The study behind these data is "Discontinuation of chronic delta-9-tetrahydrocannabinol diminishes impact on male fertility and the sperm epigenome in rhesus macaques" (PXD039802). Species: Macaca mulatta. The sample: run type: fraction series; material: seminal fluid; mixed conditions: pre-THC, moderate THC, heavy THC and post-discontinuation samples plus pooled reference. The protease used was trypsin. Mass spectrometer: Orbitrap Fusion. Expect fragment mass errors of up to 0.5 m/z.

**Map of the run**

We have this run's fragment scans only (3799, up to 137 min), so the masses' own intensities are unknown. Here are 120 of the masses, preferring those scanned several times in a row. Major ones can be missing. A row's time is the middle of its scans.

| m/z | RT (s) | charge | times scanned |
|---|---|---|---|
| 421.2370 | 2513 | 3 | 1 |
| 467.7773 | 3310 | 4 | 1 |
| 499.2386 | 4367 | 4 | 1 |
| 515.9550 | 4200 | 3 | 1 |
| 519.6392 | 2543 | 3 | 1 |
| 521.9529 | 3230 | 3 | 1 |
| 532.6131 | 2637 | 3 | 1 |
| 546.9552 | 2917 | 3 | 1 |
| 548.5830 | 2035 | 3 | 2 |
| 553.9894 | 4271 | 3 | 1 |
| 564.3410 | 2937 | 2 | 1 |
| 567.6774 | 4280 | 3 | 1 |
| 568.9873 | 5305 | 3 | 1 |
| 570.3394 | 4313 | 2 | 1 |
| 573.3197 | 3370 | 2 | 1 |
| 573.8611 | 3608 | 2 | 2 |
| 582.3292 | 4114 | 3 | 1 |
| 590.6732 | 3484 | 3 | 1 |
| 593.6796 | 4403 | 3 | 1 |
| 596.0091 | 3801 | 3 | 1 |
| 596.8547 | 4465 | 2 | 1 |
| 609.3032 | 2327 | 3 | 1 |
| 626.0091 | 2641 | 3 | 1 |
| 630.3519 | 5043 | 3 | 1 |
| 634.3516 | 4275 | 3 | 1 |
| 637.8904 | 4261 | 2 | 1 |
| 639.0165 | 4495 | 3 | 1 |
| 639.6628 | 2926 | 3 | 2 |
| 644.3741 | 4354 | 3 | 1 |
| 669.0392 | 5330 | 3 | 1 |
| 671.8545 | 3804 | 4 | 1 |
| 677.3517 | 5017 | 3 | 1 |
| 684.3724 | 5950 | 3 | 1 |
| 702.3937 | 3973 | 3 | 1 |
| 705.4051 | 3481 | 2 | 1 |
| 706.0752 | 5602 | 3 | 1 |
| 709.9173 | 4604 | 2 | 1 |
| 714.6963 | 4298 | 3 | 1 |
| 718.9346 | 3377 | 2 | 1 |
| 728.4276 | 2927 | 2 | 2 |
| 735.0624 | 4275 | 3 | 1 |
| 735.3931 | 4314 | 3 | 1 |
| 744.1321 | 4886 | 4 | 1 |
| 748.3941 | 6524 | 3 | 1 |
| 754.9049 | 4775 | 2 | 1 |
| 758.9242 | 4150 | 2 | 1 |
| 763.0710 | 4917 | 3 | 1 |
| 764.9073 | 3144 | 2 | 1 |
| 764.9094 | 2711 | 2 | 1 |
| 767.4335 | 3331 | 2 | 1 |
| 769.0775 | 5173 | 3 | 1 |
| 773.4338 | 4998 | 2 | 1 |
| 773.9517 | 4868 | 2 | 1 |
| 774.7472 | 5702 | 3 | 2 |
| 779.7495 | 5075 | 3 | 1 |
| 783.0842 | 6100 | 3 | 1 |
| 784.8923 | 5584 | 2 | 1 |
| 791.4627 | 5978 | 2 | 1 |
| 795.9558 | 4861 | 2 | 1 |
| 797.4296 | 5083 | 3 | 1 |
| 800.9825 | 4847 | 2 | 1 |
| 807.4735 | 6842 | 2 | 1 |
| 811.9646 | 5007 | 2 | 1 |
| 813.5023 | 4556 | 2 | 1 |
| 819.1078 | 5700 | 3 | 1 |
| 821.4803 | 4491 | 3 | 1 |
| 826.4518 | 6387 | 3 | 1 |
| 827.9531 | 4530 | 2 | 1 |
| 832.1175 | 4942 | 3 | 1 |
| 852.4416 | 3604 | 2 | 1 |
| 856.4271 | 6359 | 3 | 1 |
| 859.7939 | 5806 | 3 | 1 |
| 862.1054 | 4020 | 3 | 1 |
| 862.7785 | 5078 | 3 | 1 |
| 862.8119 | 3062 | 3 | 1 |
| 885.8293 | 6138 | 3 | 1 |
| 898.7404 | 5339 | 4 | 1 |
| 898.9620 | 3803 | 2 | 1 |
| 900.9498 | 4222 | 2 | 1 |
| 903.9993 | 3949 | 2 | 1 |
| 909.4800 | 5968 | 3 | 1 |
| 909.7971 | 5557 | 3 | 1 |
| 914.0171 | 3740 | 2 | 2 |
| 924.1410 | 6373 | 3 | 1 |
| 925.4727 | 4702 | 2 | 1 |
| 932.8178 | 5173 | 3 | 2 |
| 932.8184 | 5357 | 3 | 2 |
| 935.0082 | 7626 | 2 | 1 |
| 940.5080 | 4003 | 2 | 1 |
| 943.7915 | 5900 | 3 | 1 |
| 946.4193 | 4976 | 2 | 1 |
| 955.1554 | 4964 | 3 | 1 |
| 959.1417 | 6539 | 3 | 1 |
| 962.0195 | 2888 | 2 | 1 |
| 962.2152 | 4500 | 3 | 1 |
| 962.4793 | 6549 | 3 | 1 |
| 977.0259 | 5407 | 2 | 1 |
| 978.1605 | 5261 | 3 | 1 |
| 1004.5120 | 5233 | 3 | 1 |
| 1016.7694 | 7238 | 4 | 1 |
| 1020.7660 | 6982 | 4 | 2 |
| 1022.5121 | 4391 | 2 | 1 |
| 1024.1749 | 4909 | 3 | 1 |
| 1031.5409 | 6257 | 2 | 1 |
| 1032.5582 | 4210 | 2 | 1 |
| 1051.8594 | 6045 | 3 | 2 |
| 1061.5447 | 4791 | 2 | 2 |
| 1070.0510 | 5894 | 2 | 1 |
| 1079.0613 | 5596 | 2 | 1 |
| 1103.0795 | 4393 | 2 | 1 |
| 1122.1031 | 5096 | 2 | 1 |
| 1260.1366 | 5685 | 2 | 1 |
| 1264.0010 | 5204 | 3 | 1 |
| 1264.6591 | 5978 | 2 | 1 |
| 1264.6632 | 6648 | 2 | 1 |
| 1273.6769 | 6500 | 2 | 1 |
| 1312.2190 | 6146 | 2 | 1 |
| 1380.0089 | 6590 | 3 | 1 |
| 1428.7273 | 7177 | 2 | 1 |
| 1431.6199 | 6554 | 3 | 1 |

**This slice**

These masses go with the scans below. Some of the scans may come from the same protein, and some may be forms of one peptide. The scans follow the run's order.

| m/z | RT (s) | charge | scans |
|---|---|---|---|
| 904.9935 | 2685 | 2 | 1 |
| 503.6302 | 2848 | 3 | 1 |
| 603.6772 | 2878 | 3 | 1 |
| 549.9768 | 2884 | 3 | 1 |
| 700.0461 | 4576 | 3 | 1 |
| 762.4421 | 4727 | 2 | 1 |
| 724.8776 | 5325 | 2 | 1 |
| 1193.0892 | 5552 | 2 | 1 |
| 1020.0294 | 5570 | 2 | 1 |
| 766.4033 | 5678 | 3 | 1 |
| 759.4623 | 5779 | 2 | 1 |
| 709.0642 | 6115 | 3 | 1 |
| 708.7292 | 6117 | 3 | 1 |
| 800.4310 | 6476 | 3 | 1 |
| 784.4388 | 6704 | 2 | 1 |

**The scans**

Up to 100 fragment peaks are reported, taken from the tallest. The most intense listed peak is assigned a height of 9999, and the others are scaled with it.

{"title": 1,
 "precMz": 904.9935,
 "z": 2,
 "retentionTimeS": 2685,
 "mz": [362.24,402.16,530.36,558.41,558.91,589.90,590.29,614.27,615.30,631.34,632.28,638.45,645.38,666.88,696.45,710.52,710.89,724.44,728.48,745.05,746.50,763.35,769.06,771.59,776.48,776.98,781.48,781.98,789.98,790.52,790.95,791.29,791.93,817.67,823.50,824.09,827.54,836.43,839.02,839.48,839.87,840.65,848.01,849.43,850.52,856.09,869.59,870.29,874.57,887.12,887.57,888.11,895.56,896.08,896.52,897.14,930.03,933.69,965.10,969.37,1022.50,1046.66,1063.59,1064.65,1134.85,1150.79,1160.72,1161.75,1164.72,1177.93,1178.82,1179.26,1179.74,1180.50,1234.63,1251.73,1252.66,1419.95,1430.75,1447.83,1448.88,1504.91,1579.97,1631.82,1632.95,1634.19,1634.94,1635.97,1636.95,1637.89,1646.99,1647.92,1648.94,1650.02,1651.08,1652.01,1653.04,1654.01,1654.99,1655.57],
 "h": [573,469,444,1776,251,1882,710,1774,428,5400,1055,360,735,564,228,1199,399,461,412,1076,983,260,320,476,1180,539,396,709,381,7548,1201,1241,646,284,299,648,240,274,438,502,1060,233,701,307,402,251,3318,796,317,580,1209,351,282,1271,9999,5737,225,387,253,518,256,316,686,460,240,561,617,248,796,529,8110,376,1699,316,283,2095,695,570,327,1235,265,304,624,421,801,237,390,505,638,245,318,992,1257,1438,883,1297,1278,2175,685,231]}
Ion assignments: y(6)+ (631.34), y(7)+ (1063.59), y(8)+ (1164.72), y(9)+ (1251.73), y(11)+ (1447.83), y(11)++ (724.44), b(1)+ (362.24), b(3)+ (558.41), b(4)+ (645.38), b(5)+ (746.50), b(6)+ (1178.82), b(6)++ (589.90), b(9)+ (1419.95), b(9)++ (710.52), b(10)+ (1579.97), b(10)++ (790.52), y(6)-NH3+ (614.27), y(7)-NH3+ (1046.66), y(9)-NH3+ (1234.63), y(11)-NH3+ (1430.75), b(5)-H2O+ (728.48), b(6)-H2O+ (1160.72), a(3)+ (530.36), a(6)+ (1150.79), parent-H2O++ (896.08), y(6)-NH3+ iso1 (615.30), y(6)+ iso1 (632.28), y(7)+ iso1 (1064.65), y(9)+ iso1 (1252.66), y(11)+ iso1 (1448.88)
Possible identities:
1) [TMTpro]-GPVSTK[TMTpro]PGSC[Carbamidomethyl]PN: secure

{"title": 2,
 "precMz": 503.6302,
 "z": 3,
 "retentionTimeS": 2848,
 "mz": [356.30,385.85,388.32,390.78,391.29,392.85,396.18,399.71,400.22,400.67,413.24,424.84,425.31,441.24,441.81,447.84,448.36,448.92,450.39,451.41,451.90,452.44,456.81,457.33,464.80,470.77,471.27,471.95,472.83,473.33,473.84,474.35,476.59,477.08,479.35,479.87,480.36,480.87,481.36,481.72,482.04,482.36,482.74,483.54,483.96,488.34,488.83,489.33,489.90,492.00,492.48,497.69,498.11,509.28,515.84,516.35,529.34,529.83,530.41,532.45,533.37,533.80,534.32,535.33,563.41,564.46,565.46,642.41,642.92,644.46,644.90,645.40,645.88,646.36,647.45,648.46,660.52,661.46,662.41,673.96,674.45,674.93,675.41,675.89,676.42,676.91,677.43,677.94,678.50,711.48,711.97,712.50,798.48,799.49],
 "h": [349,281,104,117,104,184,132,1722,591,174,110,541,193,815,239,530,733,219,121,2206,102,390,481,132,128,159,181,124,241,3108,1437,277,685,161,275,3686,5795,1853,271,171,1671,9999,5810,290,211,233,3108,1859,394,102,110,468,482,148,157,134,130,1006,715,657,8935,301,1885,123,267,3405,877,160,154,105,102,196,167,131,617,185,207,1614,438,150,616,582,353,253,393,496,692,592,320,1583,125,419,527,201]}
Ion assignments: y(1)+ (451.41), y(2)+ (564.46), y(3)+ (711.48), y(4)++ (424.84), y(5)++ (488.83), b(2)+ (533.37), b(3)+ (661.46), b(4)+ (798.48), b(4)++ (399.71), b(5)++ (473.33), b(6)++ (529.83), y(2)+ iso1 (565.46), b(3)+ iso1 (662.41), b(4)+ iso1 (799.49)
Possible identities:
1) [TMTpro]-LDQHM[Oxidation]LK[TMTpro]: probable

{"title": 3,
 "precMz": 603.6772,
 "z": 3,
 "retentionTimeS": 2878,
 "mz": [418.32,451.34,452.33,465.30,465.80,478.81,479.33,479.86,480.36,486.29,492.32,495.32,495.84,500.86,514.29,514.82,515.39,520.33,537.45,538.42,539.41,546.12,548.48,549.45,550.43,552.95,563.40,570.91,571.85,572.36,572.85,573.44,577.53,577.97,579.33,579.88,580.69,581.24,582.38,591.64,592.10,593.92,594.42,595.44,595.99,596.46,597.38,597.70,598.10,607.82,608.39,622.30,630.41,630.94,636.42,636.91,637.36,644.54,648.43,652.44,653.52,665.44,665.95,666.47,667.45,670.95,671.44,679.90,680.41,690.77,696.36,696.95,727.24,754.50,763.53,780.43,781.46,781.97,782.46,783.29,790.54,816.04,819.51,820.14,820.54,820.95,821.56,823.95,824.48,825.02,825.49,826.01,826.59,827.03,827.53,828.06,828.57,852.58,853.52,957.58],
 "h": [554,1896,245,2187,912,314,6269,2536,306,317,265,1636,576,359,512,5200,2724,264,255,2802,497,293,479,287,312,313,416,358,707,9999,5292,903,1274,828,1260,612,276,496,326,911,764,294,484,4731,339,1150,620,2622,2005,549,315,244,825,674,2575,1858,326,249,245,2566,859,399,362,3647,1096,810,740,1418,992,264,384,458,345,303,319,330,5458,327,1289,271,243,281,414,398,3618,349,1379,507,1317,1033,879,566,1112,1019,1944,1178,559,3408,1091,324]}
Ion assignments: y(1)+ (451.34), y(2)+ (538.42), y(3)+ (595.44), y(4)+ (666.47), y(5)+ (781.46), y(6)+ (852.58), y(7)++ (495.32), y(9)++ (579.33), b(1)+ (418.32), b(3)+ (652.44), b(5)+ (820.54), b(6)+ (957.58), b(6)++ (479.33), b(7)++ (514.82), b(8)++ (572.36), b(10)++ (636.42), b(11)++ (679.90), b(11)-H2O++ (670.95), y(1)+ iso1 (452.33), y(2)+ iso1 (539.41), b(3)+ iso1 (653.52), y(4)+ iso1 (667.45), y(6)+ iso1 (853.52)
Possible identities:
1) [TMTpro]-IYAPAHADAGSK[TMTpro]: secure

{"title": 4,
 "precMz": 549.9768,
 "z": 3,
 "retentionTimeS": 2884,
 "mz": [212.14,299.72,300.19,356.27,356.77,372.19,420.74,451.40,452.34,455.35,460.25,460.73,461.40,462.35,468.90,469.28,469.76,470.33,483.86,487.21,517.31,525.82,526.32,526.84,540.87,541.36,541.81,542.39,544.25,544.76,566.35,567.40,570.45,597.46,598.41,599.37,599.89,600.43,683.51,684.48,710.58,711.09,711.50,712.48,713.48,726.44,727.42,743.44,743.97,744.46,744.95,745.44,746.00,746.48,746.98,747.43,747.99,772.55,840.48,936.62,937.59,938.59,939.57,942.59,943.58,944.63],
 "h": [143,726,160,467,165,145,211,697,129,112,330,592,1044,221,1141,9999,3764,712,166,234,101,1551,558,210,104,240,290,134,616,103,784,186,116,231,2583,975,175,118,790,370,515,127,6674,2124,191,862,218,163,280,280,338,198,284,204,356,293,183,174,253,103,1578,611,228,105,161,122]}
Ion assignments: y(1)+ (451.40), y(2)+ (566.35), y(3)+ (726.44), y(4)+ (840.48), y(4)++ (420.74), y(5)+ (937.59), y(5)++ (469.28), y(6)++ (525.82), b(2)+ (461.40), b(3)+ (598.41), b(3)++ (299.72), b(4)+ (711.50), b(4)++ (356.27), b(7)++ (541.81), y(1)+ iso1 (452.34), b(2)+ iso1 (462.35), y(2)+ iso1 (567.40), b(4)+ iso1 (712.48), y(3)+ iso1 (727.42), y(5)+ iso1 (938.59)
Possible identities:
1) [TMTpro]-GVHIPNC[Carbamidomethyl]DK[TMTpro]: secure

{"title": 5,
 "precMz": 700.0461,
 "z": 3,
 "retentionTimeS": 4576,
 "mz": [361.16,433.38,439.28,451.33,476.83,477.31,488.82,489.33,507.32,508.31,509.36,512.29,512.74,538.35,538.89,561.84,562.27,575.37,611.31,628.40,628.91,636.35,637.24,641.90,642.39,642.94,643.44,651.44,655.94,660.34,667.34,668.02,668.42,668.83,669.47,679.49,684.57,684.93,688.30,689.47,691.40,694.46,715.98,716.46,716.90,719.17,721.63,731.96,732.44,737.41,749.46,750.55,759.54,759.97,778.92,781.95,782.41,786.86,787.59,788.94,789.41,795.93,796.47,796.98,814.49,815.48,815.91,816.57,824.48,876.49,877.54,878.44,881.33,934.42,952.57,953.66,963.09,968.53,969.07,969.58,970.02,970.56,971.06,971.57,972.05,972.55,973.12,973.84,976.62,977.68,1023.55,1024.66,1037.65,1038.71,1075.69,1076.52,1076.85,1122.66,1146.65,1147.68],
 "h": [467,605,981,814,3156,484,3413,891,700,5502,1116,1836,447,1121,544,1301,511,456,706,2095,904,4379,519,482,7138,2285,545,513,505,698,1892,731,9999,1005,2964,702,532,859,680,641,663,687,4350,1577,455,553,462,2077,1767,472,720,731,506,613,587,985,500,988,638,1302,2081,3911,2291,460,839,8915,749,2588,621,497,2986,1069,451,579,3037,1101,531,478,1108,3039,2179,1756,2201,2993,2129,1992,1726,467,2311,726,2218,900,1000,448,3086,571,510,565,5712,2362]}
Ion assignments: y(1)+ (451.33), y(2)+ (508.31), y(3)+ (668.42), y(4)+ (815.48), y(5)+ (952.57), y(5)++ (476.83), y(6)+ (1023.55), y(6)++ (512.29), y(7)+ (1122.66), y(7)++ (561.84), y(10)++ (731.96), y(11)++ (789.41), b(3)+ (636.35), b(4)+ (749.46), b(5)+ (877.54), b(6)+ (976.62), b(6)++ (488.82), b(7)+ (1075.69), b(7)++ (538.35), b(8)+ (1146.65), b(9)++ (642.39), b(10)++ (715.98), b(11)++ (795.93), b(12)++ (824.48), y(1)-H2O+ (433.38), y(2)+ iso1 (509.36), b(3)+ iso1 (637.24), b(5)+ iso1 (878.44), y(5)+ iso1 (953.66), b(6)+ iso1 (977.68), y(6)+ iso1 (1024.66), b(7)+ iso1 (1076.52), b(8)+ iso1 (1147.68)
Possible identities:
1) [TMTpro]-SEDLQVVAHFC[Carbamidomethyl]GK[TMTpro]: secure

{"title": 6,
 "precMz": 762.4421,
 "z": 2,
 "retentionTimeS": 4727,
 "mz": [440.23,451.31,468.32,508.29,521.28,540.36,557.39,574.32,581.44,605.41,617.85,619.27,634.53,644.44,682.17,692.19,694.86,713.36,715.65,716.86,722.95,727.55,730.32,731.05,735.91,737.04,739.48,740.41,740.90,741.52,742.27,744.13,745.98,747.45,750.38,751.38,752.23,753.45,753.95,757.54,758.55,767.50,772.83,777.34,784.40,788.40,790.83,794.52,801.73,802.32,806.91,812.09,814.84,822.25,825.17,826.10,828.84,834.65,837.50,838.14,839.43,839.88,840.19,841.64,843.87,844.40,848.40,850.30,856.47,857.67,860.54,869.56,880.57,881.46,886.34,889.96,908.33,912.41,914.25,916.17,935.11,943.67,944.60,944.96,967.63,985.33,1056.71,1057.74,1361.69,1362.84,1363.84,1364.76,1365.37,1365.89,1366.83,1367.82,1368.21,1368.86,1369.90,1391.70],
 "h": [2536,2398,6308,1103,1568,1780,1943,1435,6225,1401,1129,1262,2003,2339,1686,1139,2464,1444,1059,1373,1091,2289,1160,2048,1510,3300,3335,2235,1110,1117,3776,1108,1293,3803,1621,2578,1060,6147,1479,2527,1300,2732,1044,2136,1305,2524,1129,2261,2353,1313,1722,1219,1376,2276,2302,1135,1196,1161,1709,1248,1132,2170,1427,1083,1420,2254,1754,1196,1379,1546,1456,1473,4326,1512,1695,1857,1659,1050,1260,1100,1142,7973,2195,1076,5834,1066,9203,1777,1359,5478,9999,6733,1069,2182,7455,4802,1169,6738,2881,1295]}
Ion assignments: y(5)+ (557.39), y(6)+ (644.44), y(7)+ (757.54), y(9)+ (943.67), y(10)+ (1056.71), b(1)+ (468.32), b(2)+ (581.44), b(4)+ (767.50), b(5)+ (880.57), b(6)+ (967.63), y(5)-NH3+ (540.36), y(8)-NH3+ (869.56), parent-H2O++ (753.45), y(7)+ iso1 (758.55), b(5)+ iso1 (881.46), y(9)+ iso1 (944.60), y(10)+ iso1 (1057.74)
Possible identities:
1) [TMTpro]-YIGEISPTALR: secure

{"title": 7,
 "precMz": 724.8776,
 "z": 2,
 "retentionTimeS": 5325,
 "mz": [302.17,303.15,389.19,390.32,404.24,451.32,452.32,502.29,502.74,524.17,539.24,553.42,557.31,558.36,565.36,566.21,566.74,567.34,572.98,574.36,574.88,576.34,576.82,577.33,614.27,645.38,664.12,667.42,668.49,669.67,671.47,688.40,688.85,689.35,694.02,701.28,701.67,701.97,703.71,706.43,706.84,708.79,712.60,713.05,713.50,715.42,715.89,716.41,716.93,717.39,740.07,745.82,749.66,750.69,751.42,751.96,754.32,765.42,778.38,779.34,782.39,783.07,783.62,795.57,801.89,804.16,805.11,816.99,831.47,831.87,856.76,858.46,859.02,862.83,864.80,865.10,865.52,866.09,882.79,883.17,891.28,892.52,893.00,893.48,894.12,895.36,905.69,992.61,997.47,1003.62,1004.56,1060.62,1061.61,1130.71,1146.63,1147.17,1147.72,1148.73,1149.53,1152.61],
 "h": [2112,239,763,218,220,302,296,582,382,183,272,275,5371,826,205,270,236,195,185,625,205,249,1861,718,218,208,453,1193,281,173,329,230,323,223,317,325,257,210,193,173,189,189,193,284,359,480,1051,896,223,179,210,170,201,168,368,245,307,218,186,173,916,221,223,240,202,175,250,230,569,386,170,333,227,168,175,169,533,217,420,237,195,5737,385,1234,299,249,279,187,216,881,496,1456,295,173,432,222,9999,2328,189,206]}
Ion assignments: y(2)+ (302.17), y(3)+ (389.19), y(5)+ (557.31), y(7)+ (782.39), y(9)+ (997.47), b(1)+ (452.32), b(2)+ (553.42), b(3)+ (667.42), b(5)+ (892.52), b(7)+ (1060.62), b(8)+ (1147.72), y(7)-NH3+ (765.42), parent-H2O++ (715.89), y(3)+ iso1 (390.32), y(5)+ iso1 (558.36), b(3)+ iso1 (668.49), b(7)+ iso1 (1061.61), b(8)+ iso1 (1148.73)
Possible identities:
1) [TMTpro]-FTNPQPASPW: secure

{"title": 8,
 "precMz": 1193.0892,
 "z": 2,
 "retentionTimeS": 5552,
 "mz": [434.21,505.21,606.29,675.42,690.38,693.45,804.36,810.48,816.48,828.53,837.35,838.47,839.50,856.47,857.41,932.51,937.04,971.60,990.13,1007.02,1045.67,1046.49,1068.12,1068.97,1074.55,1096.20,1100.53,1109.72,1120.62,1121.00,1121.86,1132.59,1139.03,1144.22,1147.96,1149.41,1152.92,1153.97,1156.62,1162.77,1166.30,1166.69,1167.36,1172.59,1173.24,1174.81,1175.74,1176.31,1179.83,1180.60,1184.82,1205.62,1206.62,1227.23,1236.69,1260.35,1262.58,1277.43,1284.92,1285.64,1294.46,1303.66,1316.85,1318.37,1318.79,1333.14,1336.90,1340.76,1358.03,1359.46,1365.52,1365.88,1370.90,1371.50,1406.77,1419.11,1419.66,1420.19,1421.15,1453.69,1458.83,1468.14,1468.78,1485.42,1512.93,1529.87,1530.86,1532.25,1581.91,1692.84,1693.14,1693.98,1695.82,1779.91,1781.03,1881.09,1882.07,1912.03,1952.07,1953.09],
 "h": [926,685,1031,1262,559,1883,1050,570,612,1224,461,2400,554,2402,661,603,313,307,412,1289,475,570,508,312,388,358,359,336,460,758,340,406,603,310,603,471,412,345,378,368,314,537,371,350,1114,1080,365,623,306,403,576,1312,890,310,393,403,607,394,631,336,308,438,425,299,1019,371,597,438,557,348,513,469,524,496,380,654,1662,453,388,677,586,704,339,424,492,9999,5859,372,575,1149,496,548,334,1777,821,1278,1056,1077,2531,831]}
Ion assignments: y(5)+ (690.38), y(6)+ (804.36), y(7)+ (932.51), y(8)+ (1045.67), y(9)+ (1205.62), y(10)+ (1318.79), y(12)+ (1529.87), y(13)+ (1692.84), y(14)+ (1779.91), y(15)+ (1881.09), y(16)+ (1952.07), b(1)+ (434.21), b(2)+ (505.21), b(3)+ (606.29), b(4)+ (693.45), b(5)+ (856.47), b(8)+ (1180.60), b(9)+ (1340.76), b(10)+ (1453.69), b(11)+ (1581.91), b(12)+ (1695.82), b(14)+ (1912.03), b(4)-H2O+ (675.42), b(5)-H2O+ (838.47), b(8)-H2O+ (1162.77), a(5)+ (828.53), b(5)-H2O+ iso1 (839.50), b(5)+ iso1 (857.41), y(9)+ iso1 (1206.62), y(12)+ iso1 (1530.86), y(14)+ iso1 (1781.03), y(15)+ iso1 (1882.07), y(16)+ iso1 (1953.09)
Possible identities:
1) [TMTpro]-EATSYPNLC[Carbamidomethyl]LQNSEWLR: secure

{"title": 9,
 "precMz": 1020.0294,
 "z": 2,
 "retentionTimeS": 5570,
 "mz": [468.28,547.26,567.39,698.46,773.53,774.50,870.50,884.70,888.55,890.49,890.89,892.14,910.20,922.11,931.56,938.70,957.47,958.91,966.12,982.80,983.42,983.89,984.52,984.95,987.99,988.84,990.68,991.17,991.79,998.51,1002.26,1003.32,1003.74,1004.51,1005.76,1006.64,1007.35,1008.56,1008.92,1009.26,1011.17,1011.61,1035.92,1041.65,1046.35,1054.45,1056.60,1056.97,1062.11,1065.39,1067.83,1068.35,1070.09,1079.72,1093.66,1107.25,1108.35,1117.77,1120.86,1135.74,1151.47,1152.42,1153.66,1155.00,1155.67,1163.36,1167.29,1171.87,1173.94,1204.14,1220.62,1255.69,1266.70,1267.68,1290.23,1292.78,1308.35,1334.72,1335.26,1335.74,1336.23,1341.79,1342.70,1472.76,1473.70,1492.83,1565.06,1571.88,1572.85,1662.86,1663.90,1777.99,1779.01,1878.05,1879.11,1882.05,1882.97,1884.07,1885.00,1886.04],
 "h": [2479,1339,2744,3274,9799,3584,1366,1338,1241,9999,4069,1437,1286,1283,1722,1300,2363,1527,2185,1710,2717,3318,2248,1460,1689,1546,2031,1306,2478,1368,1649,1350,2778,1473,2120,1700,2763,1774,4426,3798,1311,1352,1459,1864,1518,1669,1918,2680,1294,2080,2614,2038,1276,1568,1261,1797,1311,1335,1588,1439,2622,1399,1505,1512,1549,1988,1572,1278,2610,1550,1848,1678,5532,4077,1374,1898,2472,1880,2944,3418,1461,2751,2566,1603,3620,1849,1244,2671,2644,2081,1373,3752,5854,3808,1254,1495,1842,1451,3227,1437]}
Ion assignments: y(5)+ (547.26), y(7)+ (773.53), y(8)+ (888.55), y(10)+ (1056.60), y(13)+ (1341.79), y(14)+ (1472.76), y(15)+ (1571.88), b(1)+ (468.28), b(2)+ (567.39), b(3)+ (698.46), b(6)+ (983.42), b(9)+ (1266.70), b(11)+ (1492.83), b(14)+ (1777.99), y(8)-H2O+ (870.50), y(11)-NH3+ (1153.66), parent-H2O++ (1011.17), y(7)+ iso1 (774.50), b(9)+ iso1 (1267.68), y(13)+ iso1 (1342.70), y(15)+ iso1 (1572.85)
Possible identities:
1) [TMTpro]-YVMGNNPADLLAVDSR: secure

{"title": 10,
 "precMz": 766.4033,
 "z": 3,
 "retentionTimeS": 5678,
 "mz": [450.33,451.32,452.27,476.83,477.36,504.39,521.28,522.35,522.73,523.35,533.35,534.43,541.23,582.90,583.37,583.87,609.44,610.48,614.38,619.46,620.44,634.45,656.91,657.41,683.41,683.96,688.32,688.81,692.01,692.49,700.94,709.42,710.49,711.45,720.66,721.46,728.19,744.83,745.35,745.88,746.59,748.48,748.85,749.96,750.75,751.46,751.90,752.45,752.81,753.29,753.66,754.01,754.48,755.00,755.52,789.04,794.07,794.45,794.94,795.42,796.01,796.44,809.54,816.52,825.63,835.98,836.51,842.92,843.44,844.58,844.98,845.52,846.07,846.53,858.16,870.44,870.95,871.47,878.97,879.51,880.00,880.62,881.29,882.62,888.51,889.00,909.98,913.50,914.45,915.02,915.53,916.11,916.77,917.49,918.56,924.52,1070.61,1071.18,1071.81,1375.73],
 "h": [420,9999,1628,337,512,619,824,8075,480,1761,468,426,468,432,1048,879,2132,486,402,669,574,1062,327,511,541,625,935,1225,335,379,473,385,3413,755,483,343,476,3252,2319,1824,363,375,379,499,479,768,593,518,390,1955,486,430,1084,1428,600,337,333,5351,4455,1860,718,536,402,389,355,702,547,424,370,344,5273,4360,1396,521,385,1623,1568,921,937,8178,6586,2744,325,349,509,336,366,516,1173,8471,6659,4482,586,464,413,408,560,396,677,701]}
Ion assignments: y(1)+ (451.32), y(2)+ (522.35), y(3)+ (609.44), y(4)+ (710.49), y(5)+ (809.54), y(8)++ (582.90), b(5)+ (917.49), b(9)+ (1375.73), b(9)++ (688.81), b(10)++ (744.83), b(11)++ (794.45), b(12)++ (844.98), y(4)-H2O+ (692.49), b(13)-H2O++ (879.51), b(14)-H2O++ (915.02), y(1)+ iso1 (452.27), y(3)+ iso1 (610.48), y(4)+ iso1 (711.45)
Possible identities:
1) [TMTpro]-MC[Carbamidomethyl]ASYSELELVTSAK[TMTpro]: probable

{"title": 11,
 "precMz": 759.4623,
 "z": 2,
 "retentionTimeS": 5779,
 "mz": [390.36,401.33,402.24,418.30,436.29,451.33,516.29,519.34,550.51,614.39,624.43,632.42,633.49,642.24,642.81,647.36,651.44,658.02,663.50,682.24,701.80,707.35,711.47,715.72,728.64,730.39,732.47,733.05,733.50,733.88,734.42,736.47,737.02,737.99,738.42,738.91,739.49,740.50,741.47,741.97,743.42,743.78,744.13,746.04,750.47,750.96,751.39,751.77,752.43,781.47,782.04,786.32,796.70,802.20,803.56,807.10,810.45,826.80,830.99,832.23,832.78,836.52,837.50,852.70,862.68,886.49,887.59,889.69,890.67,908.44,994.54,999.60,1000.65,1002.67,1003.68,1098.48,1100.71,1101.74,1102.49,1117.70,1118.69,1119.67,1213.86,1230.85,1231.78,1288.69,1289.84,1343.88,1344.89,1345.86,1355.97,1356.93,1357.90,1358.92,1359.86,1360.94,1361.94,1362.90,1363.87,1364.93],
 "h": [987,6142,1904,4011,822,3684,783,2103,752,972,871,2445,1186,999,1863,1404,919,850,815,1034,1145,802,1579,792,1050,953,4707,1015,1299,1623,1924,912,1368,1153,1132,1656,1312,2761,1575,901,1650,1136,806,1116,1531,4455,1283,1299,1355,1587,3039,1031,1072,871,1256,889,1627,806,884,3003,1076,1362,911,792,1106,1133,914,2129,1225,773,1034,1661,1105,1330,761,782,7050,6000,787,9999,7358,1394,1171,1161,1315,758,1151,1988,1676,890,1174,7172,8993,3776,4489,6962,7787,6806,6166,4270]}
Ion assignments: y(3)+ (401.33), y(4)+ (516.29), y(7)+ (886.49), y(8)+ (999.60), y(9)+ (1100.71), b(1)+ (418.30), b(2)+ (519.34), b(3)+ (632.42), b(6)+ (1002.67), b(7)+ (1117.70), b(8)+ (1230.85), b(9)+ (1343.88), y(6)-H2O+ (739.49), y(6)-NH3+ (740.50), b(3)-H2O+ (614.39), b(4)-H2O+ (743.42), a(1)+ (390.36), parent-H2O++ (750.96), y(3)+ iso1 (402.24), b(3)+ iso1 (633.49), y(6)-NH3+ iso1 (741.47), y(8)+ iso1 (1000.65), b(6)+ iso1 (1003.68), y(9)+ iso1 (1101.74), b(7)+ iso1 (1118.69), b(9)+ iso1 (1344.89)
Possible identities:
1) [TMTpro]-LTLEQIDLIR: secure

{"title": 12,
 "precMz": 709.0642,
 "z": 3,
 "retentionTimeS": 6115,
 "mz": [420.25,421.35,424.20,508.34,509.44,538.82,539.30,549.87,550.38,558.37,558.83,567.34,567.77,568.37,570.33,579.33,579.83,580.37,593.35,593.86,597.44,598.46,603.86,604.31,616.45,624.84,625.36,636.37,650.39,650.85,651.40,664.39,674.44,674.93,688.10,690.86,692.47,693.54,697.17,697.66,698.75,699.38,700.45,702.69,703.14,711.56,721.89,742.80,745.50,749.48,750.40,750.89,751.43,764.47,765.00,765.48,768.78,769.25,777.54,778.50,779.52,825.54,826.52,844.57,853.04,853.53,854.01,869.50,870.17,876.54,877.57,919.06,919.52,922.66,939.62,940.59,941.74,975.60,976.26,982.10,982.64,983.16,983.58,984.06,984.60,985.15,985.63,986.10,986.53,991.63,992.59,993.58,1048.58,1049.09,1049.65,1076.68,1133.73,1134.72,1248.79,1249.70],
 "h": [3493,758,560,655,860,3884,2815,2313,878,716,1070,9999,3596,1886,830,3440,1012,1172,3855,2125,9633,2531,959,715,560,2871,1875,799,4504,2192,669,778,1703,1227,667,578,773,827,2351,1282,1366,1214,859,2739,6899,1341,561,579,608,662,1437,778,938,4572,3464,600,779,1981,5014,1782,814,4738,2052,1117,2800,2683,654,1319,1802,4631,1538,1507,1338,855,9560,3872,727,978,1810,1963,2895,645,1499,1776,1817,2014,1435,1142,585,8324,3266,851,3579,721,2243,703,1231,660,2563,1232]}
Ion assignments: y(5)+ (597.44), y(7)+ (825.54), y(8)+ (939.62), y(9)+ (1076.68), y(9)++ (538.82), y(10)+ (1133.73), y(10)++ (567.77), y(11)+ (1248.79), y(11)++ (624.84), y(12)++ (674.44), y(15)++ (853.04), b(1)+ (420.25), b(3)+ (664.39), b(4)+ (777.54), b(5)+ (876.54), b(6)+ (991.63), b(7)+ (1048.58), b(8)++ (593.35), b(9)++ (650.39), b(11)++ (764.47), b(13)++ (869.50), b(14)++ (919.06), b(15)++ (975.60), y(6)-H2O+ (692.47), y(6)-NH3+ (693.54), y(10)-H2O++ (558.37), y(13)-H2O++ (721.89), a(3)+ (636.37), a(4)+ (749.48), parent-H2O+++ (703.14), b(1)+ iso1 (421.35), y(5)+ iso1 (598.46), b(4)+ iso1 (778.50), y(7)+ iso1 (826.52), b(5)+ iso1 (877.57), y(8)+ iso1 (940.59), b(6)+ iso1 (992.59), y(10)+ iso1 (1134.72), y(11)+ iso1 (1249.70)
Possible identities:
1) [TMTpro]-DFPLVDGHNDLPLVLR picked at isotope +1: secure

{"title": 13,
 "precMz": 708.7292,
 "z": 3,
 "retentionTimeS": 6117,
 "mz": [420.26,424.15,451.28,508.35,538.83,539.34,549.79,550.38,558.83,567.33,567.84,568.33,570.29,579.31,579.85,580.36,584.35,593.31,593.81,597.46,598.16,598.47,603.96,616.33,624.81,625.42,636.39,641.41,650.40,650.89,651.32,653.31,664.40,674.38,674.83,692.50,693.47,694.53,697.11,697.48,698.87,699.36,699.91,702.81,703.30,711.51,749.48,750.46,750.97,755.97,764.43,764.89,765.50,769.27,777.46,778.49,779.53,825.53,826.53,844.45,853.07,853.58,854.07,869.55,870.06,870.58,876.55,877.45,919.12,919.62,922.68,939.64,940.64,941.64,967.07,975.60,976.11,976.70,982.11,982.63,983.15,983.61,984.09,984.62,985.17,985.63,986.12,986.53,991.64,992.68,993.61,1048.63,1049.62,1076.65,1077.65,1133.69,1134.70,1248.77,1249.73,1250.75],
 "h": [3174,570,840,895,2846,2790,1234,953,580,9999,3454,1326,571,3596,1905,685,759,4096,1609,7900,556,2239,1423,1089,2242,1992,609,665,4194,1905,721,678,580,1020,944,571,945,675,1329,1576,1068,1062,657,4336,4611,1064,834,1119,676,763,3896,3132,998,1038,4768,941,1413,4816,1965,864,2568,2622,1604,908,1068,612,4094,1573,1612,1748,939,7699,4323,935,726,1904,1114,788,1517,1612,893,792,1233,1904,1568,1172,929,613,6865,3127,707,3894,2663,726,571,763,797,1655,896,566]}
Ion assignments: y(5)+ (597.46), y(7)+ (825.53), y(8)+ (939.64), y(9)+ (1076.65), y(9)++ (538.83), y(10)+ (1133.69), y(11)+ (1248.77), y(11)++ (624.81), y(12)++ (674.38), y(14)++ (779.53), y(15)++ (853.07), b(1)+ (420.26), b(3)+ (664.40), b(4)+ (777.46), b(5)+ (876.55), b(6)+ (991.64), b(7)+ (1048.63), b(8)++ (593.31), b(9)++ (650.40), b(11)++ (764.43), b(13)++ (869.55), b(14)++ (919.12), b(15)++ (975.60), y(6)-H2O+ (692.50), y(6)-NH3+ (693.47), b(8)-H2O++ (584.35), b(9)-H2O++ (641.41), a(3)+ (636.39), a(4)+ (749.48), b(2)+ or y(10)++ (567.33), parent-H2O+++ (702.81), b(4)+ iso1 (778.49), y(7)+ iso1 (826.53), b(5)+ iso1 (877.45), y(8)+ iso1 (940.64), b(6)+ iso1 (992.68), b(7)+ iso1 (1049.62), y(9)+ iso1 (1077.65), y(11)+ iso1 (1249.73)
Possible identities:
1) [TMTpro]-DFPLVDGHNDLPLVLR: secure

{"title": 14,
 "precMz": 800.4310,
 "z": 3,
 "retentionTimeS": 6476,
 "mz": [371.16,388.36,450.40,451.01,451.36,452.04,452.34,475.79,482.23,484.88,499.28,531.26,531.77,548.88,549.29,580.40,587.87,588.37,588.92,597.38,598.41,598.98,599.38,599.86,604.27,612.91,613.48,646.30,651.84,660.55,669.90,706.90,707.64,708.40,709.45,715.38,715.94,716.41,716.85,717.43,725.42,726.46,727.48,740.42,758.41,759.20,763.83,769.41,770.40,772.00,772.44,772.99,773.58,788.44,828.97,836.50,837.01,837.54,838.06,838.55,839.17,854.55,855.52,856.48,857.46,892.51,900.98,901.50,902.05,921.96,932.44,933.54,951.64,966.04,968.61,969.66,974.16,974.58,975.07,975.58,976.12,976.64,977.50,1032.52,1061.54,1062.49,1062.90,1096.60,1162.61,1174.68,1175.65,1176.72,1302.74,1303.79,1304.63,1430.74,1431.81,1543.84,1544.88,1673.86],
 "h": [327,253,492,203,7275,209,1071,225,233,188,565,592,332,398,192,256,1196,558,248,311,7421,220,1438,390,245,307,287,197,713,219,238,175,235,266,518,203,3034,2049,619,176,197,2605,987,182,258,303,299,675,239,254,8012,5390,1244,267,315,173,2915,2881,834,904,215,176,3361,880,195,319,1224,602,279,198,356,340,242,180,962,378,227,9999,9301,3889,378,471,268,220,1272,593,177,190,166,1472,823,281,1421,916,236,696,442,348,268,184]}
Ion assignments: no assignments
Possible identities: none found

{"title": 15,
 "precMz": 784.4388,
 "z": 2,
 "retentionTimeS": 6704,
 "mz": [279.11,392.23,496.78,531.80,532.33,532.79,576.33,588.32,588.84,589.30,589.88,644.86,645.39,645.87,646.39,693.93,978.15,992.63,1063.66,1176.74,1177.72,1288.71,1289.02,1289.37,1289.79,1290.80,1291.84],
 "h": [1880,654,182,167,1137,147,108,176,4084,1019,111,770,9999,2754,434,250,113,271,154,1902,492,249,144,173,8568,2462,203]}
Ion assignments: y(2)+ (279.11), y(3)+ (392.23), y(5)+ (576.33), b(7)+ (992.63), b(8)+ (1063.66), b(9)+ (1176.74), b(10)+ (1289.79), b(9)+ iso1 (1177.72), b(10)+ iso1 (1290.80)
Possible identities:
1) [TMTpro]-AIMESGVAIIPY: probable

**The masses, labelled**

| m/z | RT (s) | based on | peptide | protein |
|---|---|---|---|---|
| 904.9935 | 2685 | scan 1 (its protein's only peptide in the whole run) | [TMTpro]-GPVSTK[TMTpro]PGSC[Carbamidomethyl]PN | PI3 (rests on one peptide) |
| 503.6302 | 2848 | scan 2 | [TMTpro]-LDQHM[Oxidation]LK[TMTpro] | CES5A |
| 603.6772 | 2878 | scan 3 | [TMTpro]-IYAPAHADAGSK[TMTpro] | CES5A |
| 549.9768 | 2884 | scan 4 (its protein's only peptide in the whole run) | [TMTpro]-GVHIPNC[Carbamidomethyl]DK[TMTpro] | IGFBP3 (rests on one peptide) |
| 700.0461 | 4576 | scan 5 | [TMTpro]-SEDLQVVAHFC[Carbamidomethyl]GK[TMTpro] | CES5A |
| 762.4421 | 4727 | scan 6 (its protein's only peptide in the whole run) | [TMTpro]-YIGEISPTALR | Solute carrier family 2, facilitated glucose transporter member 3 (F7GR02) (rests on one peptide) |
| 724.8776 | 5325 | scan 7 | [TMTpro]-FTNPQPASPW | CES5A |
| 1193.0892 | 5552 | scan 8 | [TMTpro]-EATSYPNLC[Carbamidomethyl]LQNSEWLR | CES5A |
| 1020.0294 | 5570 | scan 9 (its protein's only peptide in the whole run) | [TMTpro]-YVMGNNPADLLAVDSR | DSG1 (rests on one peptide) |
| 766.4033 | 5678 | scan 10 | [TMTpro]-MC[Carbamidomethyl]ASYSELELVTSAK[TMTpro] | Dipeptidase (A0A8J8XBJ6) |
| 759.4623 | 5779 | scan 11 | [TMTpro]-LTLEQIDLIR | Dipeptidase (A0A8J8XBJ6) |
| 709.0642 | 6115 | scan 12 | [TMTpro]-DFPLVDGHNDLPLVLR picked at isotope +1 | Dipeptidase (A0A8J8XBJ6) |
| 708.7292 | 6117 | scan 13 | [TMTpro]-DFPLVDGHNDLPLVLR | Dipeptidase (A0A8J8XBJ6) |
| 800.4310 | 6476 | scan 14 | unknown | - |
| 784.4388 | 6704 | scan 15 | [TMTpro]-AIMESGVAIIPY | CES5A |

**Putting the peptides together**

- Scans 2, 3, 5, 7, 8 and 15: 6 peptides of Carboxylic ester hydrolase (CES5A, F7AIM4). These scans cover residues 101-110, 115-138, 154-165, 276-287 and 296-308 of its 604 residues.
- Scans 10, 11, 12 and 13: 3 peptides of Dipeptidase (EGK_12917, A0A8J8XBJ6). These scans cover residues 86-101, 152-161 and 163-177 of its 490 residues.